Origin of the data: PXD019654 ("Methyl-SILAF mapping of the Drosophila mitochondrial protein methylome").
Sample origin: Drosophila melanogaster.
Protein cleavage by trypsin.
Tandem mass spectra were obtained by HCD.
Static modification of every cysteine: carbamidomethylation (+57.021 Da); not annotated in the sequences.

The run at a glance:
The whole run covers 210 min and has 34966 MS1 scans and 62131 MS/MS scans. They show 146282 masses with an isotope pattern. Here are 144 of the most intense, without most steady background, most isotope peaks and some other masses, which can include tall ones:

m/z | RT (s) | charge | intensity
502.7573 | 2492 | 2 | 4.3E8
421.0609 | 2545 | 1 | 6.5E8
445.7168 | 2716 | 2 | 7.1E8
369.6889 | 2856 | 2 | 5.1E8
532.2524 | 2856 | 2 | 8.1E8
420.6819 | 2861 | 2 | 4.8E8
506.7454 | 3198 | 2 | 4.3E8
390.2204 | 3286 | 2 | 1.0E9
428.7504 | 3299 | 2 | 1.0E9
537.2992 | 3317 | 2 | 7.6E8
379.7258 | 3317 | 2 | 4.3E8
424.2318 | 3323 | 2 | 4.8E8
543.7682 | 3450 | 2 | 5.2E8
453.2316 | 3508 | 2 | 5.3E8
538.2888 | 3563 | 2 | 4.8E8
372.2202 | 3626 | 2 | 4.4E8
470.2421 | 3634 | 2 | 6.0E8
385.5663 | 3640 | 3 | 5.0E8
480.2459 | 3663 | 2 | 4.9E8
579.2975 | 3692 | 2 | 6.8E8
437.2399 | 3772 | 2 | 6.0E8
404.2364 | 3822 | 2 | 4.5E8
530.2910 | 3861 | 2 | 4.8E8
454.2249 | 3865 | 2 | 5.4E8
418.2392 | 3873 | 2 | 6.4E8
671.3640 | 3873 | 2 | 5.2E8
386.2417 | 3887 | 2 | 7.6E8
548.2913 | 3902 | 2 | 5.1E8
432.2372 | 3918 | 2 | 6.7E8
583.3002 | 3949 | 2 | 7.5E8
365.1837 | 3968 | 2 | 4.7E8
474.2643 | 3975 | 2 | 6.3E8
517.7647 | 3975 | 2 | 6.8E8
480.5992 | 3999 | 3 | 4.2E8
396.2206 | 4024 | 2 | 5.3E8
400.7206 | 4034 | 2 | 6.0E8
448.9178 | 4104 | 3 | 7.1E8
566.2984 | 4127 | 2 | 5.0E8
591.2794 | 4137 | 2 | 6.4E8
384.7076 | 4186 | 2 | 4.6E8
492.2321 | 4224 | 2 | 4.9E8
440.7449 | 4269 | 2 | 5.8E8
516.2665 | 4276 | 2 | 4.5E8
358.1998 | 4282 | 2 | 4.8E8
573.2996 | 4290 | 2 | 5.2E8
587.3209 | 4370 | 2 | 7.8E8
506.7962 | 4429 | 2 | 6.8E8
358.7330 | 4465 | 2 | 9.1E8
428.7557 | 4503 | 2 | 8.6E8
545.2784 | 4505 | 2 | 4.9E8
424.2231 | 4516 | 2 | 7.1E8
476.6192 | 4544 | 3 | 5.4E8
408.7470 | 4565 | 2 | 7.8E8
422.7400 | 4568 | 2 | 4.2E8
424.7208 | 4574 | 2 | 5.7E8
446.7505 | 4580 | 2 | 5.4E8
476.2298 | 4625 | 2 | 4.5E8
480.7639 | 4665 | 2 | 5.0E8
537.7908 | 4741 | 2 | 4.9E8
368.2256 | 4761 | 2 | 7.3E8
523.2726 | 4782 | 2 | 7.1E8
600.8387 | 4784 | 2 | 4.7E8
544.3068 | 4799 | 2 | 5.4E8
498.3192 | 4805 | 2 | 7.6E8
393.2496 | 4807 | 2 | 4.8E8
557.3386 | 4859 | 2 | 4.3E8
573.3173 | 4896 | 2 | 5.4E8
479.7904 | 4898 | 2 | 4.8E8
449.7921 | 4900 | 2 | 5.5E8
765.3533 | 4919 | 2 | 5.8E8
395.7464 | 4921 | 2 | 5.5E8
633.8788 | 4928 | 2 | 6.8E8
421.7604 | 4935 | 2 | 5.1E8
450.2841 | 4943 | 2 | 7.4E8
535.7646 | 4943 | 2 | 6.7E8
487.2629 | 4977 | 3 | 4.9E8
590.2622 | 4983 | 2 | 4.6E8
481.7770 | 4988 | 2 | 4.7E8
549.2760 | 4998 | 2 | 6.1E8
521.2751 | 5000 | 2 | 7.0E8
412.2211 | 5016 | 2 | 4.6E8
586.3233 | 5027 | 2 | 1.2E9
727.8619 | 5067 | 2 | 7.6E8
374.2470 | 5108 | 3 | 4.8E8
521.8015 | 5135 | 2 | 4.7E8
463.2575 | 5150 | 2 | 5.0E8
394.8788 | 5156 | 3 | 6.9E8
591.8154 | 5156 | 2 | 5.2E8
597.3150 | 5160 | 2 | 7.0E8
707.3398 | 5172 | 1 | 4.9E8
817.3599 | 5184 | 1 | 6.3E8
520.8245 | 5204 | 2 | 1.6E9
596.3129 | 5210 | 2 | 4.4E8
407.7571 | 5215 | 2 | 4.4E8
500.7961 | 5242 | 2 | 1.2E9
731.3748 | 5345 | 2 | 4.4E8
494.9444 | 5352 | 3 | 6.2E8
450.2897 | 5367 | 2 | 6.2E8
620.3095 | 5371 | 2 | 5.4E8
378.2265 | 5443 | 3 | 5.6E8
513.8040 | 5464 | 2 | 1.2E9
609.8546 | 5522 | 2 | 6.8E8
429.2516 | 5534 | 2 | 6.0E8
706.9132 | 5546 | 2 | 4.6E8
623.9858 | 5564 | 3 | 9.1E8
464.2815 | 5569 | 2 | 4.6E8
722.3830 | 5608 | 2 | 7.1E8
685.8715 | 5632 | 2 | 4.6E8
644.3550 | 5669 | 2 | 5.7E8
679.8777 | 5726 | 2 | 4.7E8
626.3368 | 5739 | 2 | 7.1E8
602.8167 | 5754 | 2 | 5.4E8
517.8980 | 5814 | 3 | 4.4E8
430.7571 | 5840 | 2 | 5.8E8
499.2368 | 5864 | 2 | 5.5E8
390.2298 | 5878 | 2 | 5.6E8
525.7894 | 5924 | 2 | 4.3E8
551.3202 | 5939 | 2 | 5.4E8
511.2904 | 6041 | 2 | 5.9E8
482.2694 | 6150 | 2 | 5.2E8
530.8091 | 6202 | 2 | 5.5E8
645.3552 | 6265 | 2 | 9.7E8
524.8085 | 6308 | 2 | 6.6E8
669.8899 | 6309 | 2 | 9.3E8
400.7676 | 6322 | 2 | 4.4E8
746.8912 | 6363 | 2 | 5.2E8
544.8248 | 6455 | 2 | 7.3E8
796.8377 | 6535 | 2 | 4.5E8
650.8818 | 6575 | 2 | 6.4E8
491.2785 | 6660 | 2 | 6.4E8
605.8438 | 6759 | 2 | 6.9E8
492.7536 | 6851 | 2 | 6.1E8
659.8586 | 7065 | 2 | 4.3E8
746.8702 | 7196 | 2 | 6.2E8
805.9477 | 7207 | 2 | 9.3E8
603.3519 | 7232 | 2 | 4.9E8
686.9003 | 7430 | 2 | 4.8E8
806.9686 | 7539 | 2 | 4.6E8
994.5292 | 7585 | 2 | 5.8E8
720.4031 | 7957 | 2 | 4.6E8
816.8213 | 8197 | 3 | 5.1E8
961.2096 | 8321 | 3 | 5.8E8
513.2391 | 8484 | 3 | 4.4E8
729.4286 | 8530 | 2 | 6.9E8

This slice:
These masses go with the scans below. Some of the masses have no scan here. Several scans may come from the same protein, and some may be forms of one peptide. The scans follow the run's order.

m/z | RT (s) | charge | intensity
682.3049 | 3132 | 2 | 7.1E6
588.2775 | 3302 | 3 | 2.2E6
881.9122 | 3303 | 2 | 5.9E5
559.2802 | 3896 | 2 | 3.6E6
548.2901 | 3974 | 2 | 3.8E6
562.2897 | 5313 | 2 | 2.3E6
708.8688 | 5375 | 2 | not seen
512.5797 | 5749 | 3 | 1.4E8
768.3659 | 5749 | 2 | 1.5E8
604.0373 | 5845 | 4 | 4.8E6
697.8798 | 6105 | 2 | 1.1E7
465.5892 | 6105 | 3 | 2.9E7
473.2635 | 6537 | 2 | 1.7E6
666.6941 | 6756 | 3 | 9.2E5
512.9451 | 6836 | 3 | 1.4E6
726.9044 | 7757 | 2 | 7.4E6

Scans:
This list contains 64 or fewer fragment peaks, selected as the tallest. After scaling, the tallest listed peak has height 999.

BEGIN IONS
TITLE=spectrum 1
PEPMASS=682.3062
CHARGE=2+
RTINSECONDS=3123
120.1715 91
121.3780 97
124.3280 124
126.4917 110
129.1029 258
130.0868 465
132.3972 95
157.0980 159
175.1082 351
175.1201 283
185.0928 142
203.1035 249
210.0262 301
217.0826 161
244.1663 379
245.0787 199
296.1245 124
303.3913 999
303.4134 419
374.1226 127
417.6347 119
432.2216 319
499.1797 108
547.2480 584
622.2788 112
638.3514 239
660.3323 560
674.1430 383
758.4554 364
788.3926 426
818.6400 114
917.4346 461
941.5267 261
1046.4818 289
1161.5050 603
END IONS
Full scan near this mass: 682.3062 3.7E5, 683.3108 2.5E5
Interpreted peaks:
175.1082 → a2
175.1201 → y1
185.0928 → b2-18
203.1035 → b2
217.0826 → int. TD
245.0787 → int. DE
374.1226 → int. DEE
432.2216 → y3
547.2480 → y4
660.3323 → y5
788.3926 → y6
917.4346 → y7
1046.4818 → y8
1161.5050 → y9
Proposed sequence: TTDEEQIDQER
Conf.: very high, 99%
Competing matches: n/a

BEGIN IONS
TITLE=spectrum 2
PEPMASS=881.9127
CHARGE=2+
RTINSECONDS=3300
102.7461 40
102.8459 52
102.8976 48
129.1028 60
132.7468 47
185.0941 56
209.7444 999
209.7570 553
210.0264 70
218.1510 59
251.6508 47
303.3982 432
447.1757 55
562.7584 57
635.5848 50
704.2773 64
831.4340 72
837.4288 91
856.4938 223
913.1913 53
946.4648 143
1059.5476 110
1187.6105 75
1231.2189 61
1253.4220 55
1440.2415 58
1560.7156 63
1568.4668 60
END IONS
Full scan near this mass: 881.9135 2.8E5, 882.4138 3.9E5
Relative to scan 1, the neutral mass is about 399.21 Da heavier. Moved by the same mass: that scan's y3 to 831.4340 (y7 here), y4 to 946.4648 (y8 here), y5 to 1059.5476 (y9 here), y6 to 1187.6105 (y10 here), y9 to 1560.7156 (y13 here).
Interpreted peaks:
129.1028 → y1-18
185.0941 → b2-18
218.1510 → y2
447.1757 → b4
704.2773 → b6
831.4340 → y7
946.4648 → y8
1059.5476 → y9
1187.6105 → y10
1560.7156 → y13
Proposed sequence: TTDEEQIDQEREAAK
Conf.: very high, 99%
Competing matches: n/a

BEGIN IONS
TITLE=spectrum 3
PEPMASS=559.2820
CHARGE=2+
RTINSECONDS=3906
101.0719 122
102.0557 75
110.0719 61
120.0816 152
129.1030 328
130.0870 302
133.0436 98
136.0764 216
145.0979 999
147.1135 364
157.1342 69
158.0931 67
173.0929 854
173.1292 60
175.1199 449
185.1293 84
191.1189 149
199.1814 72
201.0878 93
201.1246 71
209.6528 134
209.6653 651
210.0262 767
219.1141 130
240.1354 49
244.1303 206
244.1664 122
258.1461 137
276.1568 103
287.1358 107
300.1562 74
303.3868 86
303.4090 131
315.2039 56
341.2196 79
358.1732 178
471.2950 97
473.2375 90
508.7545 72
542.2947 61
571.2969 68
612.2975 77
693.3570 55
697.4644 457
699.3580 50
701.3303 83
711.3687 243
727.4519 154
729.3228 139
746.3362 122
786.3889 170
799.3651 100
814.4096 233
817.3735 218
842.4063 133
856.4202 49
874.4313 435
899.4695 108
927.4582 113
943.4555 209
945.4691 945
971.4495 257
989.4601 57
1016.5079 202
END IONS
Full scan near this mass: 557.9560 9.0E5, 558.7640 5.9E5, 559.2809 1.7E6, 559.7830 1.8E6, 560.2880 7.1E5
Interpreted peaks: none made
Proposed sequence: unassigned

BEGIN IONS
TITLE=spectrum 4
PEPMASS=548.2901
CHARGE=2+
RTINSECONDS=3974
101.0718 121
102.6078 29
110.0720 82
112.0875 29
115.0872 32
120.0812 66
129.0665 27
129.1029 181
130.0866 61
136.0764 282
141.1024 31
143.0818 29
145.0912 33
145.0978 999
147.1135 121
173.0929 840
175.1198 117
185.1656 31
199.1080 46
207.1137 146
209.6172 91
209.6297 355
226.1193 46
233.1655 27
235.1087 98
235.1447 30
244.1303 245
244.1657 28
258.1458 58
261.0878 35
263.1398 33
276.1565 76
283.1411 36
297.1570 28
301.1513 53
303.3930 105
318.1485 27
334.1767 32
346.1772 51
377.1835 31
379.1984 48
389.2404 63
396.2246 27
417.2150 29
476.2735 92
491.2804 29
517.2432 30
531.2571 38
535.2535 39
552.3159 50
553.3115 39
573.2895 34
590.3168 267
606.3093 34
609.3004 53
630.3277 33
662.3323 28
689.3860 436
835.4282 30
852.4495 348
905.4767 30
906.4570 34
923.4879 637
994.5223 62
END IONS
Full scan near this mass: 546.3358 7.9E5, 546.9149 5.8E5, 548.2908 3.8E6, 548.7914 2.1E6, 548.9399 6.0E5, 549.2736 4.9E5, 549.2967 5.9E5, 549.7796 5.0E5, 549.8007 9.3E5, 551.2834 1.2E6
Interpreted peaks:
115.0872 → int. AA-28
129.1029 → y1-18
130.0866 → y1-17
136.0764 → immonium Y
143.0818 → int. AA
145.0978 → a2
147.1135 → y1
173.0929 → b2
207.1137 → int. AY-28
226.1193 → b3-18
235.1087 → int. AY
235.1447 → int. YV-28
244.1303 → b3
258.1458 → y2-18
263.1398 → int. YV
276.1565 → y2
283.1411 → int. VNS-18
301.1513 → int. VNS
334.1767 → int. AYV
377.1835 → int. YVN
389.2404 → y3
476.2735 → y4
573.2895 → y5-17
590.3168 → y5
689.3860 → y6
835.4282 → y7-17
852.4495 → y7
905.4767 → y8-18
906.4570 → y8-17
923.4879 → y8
994.5223 → y9
Proposed sequence: TAAYVNSIEK
Conf.: very high, 99%
Competing matches: n/a

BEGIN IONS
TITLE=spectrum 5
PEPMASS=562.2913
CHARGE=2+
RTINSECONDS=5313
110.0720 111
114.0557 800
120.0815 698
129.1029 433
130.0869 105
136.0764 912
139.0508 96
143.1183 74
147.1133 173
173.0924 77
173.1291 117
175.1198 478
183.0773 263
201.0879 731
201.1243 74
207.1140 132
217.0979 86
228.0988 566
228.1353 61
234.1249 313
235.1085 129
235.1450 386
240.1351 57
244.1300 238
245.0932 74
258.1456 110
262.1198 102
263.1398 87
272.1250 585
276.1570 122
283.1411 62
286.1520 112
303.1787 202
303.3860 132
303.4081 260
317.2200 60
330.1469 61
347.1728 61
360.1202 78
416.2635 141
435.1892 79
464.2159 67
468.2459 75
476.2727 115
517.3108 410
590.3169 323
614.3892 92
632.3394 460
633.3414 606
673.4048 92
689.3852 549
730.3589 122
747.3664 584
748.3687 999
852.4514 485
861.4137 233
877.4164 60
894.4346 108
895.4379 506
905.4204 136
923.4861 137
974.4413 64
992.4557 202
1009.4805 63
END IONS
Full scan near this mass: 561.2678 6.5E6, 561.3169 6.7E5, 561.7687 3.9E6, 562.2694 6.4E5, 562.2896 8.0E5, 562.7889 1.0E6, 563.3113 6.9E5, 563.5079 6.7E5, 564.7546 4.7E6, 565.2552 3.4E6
Against scan 4, the neutral mass is about 28.00 Da heavier. Shared peaks include that scan's y1, y2, y4, y5, y6, y7 and y8. Shifted by that mass: that scan's b3 to 272.1250.
Interpreted peaks:
129.1029 → y1-18
130.0869 → y1-17
136.0764 → immonium Y
147.1133 → y1
173.0924 → a2
183.0773 → b2-18
201.0879 → b2
244.1300 → a3
258.1456 → y2-18
272.1250 → b3
276.1570 → y2
435.1892 → b4
464.2159 → int. YVNS
476.2727 → y4
590.3169 → y5
689.3852 → y6
852.4514 → y7
923.4861 → y8
Proposed sequence: (fo)-TAAYVNSIEK
Conf.: high, 85%
Competing matches: n/a

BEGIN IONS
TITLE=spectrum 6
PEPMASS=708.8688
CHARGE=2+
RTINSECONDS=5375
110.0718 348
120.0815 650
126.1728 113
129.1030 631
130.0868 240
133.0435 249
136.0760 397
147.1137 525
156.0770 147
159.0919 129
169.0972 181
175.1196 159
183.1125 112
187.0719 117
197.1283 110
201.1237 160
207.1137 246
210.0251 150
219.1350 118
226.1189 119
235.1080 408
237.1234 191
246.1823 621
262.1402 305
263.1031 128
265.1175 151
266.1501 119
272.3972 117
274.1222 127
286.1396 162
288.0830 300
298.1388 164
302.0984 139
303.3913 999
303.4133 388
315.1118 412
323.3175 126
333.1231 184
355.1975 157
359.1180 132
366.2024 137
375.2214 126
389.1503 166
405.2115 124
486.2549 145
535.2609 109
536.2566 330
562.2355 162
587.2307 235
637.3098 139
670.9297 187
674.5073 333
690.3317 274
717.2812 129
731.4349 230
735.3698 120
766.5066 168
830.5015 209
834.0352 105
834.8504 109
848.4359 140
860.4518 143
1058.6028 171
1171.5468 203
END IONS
Interpreted peaks: none made
Proposed sequence: not identified

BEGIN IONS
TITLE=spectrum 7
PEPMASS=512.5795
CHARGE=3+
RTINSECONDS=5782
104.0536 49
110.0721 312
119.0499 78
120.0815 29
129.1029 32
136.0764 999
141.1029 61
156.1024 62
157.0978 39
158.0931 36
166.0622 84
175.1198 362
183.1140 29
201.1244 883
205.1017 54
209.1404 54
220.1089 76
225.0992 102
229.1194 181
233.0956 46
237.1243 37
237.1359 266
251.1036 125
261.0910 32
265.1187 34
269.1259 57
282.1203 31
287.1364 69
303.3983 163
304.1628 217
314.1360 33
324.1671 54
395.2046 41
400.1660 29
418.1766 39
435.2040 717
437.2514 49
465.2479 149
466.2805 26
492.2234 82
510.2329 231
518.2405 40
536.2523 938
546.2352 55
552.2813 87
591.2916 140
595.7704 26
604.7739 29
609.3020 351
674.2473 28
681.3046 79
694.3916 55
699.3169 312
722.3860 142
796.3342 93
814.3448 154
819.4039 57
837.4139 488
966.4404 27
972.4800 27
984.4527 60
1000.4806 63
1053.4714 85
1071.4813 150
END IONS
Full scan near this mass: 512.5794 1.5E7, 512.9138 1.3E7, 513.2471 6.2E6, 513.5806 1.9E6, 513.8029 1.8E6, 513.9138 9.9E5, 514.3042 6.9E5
Interpreted peaks:
104.0536 → immonium M
110.0721 → immonium H
136.0764 → immonium Y
158.0931 → y1-17
175.1198 → y1
201.1244 → a2
205.1017 → int. TM-28
209.1404 → int. VH-28
225.0992 → int. HS
229.1194 → b2
233.0956 → int. TM
237.1243 → int. YT-28
237.1359 → int. VH
261.0910 → int. ME
265.1187 → int. YT
282.1203 → int. HSG
287.1364 → y2-17
304.1628 → y2
324.1671 → int. VHS
395.2046 → int. HSGL
418.1766 → y3-17
435.2040 → y3
437.2514 → a4
465.2479 → b4
518.2405 → y4-18
536.2523 → y4
552.2813 → b5
591.2916 → b6-18
595.7704 → y10-18^2+
604.7739 → y10^2+
609.3020 → b6
681.3046 → b12^2+
694.3916 → a7
699.3169 → y5
722.3860 → b7
796.3342 → y6-18
814.3448 → y6
819.4039 → b8-18
837.4139 → b8
966.4404 → y8-18
972.4800 → a9
984.4527 → y8
1000.4806 → b9
1053.4714 → y9-18
1071.4813 → y9
Proposed sequence: DIVHSGLDYTMER
Conf.: very high, 99%
Competing matches: n/a

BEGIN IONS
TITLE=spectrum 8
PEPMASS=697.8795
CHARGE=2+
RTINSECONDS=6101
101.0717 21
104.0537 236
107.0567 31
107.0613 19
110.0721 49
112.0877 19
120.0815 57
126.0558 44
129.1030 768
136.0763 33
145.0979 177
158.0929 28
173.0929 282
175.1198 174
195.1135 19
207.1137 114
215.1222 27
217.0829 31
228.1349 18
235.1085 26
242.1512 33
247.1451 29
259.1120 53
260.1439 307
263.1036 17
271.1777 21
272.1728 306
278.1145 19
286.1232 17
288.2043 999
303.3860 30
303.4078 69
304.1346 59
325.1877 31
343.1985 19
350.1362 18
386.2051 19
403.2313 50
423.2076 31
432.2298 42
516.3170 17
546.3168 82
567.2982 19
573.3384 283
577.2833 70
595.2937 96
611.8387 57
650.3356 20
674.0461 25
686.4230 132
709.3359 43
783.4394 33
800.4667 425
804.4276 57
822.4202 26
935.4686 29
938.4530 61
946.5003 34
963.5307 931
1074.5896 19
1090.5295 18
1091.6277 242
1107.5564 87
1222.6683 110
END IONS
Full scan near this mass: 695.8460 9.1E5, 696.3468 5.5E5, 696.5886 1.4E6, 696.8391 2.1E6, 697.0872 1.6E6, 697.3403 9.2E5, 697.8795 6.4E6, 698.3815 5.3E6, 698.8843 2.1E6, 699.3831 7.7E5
Interpreted peaks:
104.0537 → immonium M
112.0877 → immonium R-17
136.0763 → immonium Y
145.0979 → a2
158.0929 → y1-17
173.0929 → b2
175.1198 → y1
228.1349 → int. NL
260.1439 → int. MK
271.1777 → y2-17
278.1145 → int. YN
286.1232 → b3-18
288.2043 → y2
304.1346 → b3
386.2051 → y3-17
403.2313 → y3
423.2076 → int. MKY
432.2298 → b4
516.3170 → y4
546.3168 → y9^2+
567.2982 → a5
573.3384 → y5
577.2833 → b5-18
595.2937 → b5
611.8387 → y10^2+
686.4230 → y6
709.3359 → b6
783.4394 → y7-17
800.4667 → y7
822.4202 → b7
946.5003 → y8-17
963.5307 → y8
1090.5295 → b10-17
1091.6277 → y9
1107.5564 → b10
1222.6683 → y10
Proposed sequence: TAMKYNLGLDLR
Conf.: very high, 99%
Competing matches: n/a

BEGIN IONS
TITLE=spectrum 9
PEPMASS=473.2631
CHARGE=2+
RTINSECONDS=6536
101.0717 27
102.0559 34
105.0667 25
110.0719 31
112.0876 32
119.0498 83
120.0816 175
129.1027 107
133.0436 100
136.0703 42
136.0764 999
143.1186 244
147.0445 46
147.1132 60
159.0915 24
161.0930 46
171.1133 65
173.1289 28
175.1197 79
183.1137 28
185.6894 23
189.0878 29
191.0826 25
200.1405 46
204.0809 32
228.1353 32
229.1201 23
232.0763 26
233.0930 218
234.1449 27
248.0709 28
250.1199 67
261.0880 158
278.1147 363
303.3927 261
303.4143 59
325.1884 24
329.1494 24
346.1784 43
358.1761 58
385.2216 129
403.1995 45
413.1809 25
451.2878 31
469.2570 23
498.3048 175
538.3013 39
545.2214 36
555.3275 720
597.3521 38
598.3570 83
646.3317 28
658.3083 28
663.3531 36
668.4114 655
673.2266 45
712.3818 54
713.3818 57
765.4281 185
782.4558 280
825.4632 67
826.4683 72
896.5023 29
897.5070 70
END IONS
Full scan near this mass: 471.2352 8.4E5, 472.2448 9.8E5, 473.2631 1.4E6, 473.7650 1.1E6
Interpreted peaks:
112.0876 → immonium R-17
136.0764 → immonium Y
143.1186 → int. LG-28
171.1133 → int. LG
175.1197 → y1
200.1405 → int. NL-28
228.1353 → int. NL
250.1199 → a2
261.0880 → b2-17
278.1147 → b2
385.2216 → y3
498.3048 → y4
538.3013 → y5-17
555.3275 → y5
668.4114 → y6
765.4281 → y7-17
782.4558 → y7
Proposed sequence: YNLGLD(-h2o)LR
Conf.: high, 90%
Competing matches: n/a

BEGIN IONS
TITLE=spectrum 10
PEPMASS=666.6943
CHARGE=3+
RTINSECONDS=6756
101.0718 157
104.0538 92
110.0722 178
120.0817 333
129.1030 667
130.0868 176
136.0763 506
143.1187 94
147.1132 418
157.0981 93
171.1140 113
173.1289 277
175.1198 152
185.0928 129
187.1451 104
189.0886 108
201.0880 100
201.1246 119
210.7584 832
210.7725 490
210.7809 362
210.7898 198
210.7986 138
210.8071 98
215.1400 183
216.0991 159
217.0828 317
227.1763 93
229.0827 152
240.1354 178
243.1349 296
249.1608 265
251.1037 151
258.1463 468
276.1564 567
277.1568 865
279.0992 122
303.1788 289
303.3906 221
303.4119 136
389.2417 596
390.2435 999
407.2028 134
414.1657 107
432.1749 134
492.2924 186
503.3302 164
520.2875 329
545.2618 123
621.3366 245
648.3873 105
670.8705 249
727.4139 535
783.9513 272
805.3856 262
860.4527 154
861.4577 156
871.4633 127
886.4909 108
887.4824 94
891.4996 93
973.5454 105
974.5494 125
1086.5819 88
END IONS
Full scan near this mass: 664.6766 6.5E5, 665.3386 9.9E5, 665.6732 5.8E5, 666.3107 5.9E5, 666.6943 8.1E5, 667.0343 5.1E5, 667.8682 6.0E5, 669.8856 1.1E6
Interpreted peaks:
101.0718 → immonium Q
175.1198 → y1
189.0886 → a2
217.0828 → b2
303.1788 → y3
414.1657 → b4-18
432.1749 → b4
545.2618 → b5
621.3366 → y11^2+
670.8705 → y12^2+
727.4139 → y13^2+
783.9513 → y14^2+
891.4996 → y16^2+
Proposed sequence: TDSQILVLTNLRPEDAGR
Conf.: high, 90%
Competing matches: n/a

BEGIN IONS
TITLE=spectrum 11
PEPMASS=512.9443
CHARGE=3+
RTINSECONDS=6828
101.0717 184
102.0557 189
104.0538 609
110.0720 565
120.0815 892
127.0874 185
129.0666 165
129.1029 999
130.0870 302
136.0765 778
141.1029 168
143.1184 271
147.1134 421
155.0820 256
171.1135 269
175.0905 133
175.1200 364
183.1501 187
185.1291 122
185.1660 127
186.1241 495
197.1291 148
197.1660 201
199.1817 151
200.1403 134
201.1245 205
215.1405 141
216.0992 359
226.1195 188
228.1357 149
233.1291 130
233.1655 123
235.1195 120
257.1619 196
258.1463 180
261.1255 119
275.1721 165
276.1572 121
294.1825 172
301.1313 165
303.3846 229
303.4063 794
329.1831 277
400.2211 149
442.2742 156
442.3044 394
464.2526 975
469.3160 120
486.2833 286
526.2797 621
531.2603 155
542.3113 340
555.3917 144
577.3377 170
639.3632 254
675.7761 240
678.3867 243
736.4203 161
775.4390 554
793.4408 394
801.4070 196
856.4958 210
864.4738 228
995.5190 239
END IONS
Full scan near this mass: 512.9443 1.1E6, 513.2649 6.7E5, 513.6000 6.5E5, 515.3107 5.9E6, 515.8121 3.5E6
Interpreted peaks:
104.0538 → immonium M
110.0720 → immonium H
120.0815 → immonium F
136.0765 → immonium Y
175.1200 → y1
226.1195 → int. AGP
526.2797 → y4
542.3113 → b4
639.3632 → y5
736.4203 → y6
793.4408 → y7
801.4070 → b7
864.4738 → y8
995.5190 → y9
Proposed sequence: KIYHMAGPLGFFR
Conf.: very high, 99%
Competing matches: n/a

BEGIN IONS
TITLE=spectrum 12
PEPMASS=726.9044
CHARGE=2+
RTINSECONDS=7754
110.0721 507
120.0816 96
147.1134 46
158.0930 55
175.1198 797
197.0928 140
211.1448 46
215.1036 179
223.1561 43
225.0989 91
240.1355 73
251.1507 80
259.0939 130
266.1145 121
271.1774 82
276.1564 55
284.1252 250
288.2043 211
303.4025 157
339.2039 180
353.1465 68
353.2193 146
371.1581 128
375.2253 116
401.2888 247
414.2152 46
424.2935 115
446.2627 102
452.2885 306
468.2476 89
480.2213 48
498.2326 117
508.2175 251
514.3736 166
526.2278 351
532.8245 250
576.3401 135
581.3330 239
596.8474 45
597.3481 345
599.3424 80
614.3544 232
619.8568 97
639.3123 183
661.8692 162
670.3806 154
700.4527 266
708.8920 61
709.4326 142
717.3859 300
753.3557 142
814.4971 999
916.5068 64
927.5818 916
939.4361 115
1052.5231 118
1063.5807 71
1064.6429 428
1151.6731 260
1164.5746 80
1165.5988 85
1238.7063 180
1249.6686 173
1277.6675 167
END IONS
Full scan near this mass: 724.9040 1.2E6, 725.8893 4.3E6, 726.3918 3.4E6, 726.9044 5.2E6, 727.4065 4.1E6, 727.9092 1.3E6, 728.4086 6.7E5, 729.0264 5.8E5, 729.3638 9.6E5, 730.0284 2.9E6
Interpreted peaks:
110.0721 → immonium H
158.0930 → y1-17
175.1198 → y1
197.0928 → b2-18
215.1036 → b2
223.1561 → int. HL-28
225.0989 → int. SH
251.1507 → int. HL
271.1774 → y2-17
284.1252 → b3-18
288.2043 → y2
371.1581 → b4-18
401.2888 → y3
414.2152 → int. LNW
498.2326 → a5
508.2175 → b5-18
514.3736 → y4
526.2278 → b5
532.8245 → y8^2+
576.3401 → y9^2+
619.8568 → y10^2+
639.3123 → b6
661.8692 → y11-17^2+
670.3806 → y11^2+
700.4527 → y5
753.3557 → b7
814.4971 → y6
927.5818 → y7
939.4361 → b8
1052.5231 → b9
1064.6429 → y8
1151.6731 → y9
1165.5988 → b10
1238.7063 → y10
Proposed sequence: (ac)-ATSSHLNWLIIR
Conf.: very high, 99%
Competing matches: n/a

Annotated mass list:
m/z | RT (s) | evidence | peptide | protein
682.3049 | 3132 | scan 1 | TTDEEQIDQER | mfrn
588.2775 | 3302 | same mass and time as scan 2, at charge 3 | TTDEEQIDQEREAAK | mfrn
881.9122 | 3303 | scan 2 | TTDEEQIDQEREAAK | mfrn
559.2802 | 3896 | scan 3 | not assigned | -
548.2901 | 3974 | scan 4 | TAAYVNSIEK | Gdh
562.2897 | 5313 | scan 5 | (fo)-TAAYVNSIEK | Gdh
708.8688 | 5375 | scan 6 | not assigned | -
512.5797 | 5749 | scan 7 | DIVHSGLDYTMER | Gdh
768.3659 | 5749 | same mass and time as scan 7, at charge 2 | DIVHSGLDYTMER | Gdh
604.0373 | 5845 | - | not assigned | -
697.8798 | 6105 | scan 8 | TAMKYNLGLDLR | Gdh
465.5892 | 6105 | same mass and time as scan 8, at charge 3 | TAMKYNLGLDLR | Gdh
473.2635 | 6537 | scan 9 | YNLGLD(-h2o)LR | Gdh
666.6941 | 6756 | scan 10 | TDSQILVLTNLRPEDAGR | trol
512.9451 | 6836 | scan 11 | KIYHMAGPLGFFR | mfrn
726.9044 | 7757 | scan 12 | (ac)-ATSSHLNWLIIR | RpL28

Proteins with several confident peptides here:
- Scans 1, 2 and 11: 3 peptides of Mitoferrin (mfrn, Q9VAY3). These scans cover residues 243-255 and 310-324 of its 379 residues.
- Scans 4, 5, 7, 8 and 9: 4 peptides of Glutamate dehydrogenase, mitochondrial (Gdh, P54385). These scans cover residues 509-521 and 529-550 of its 562 residues.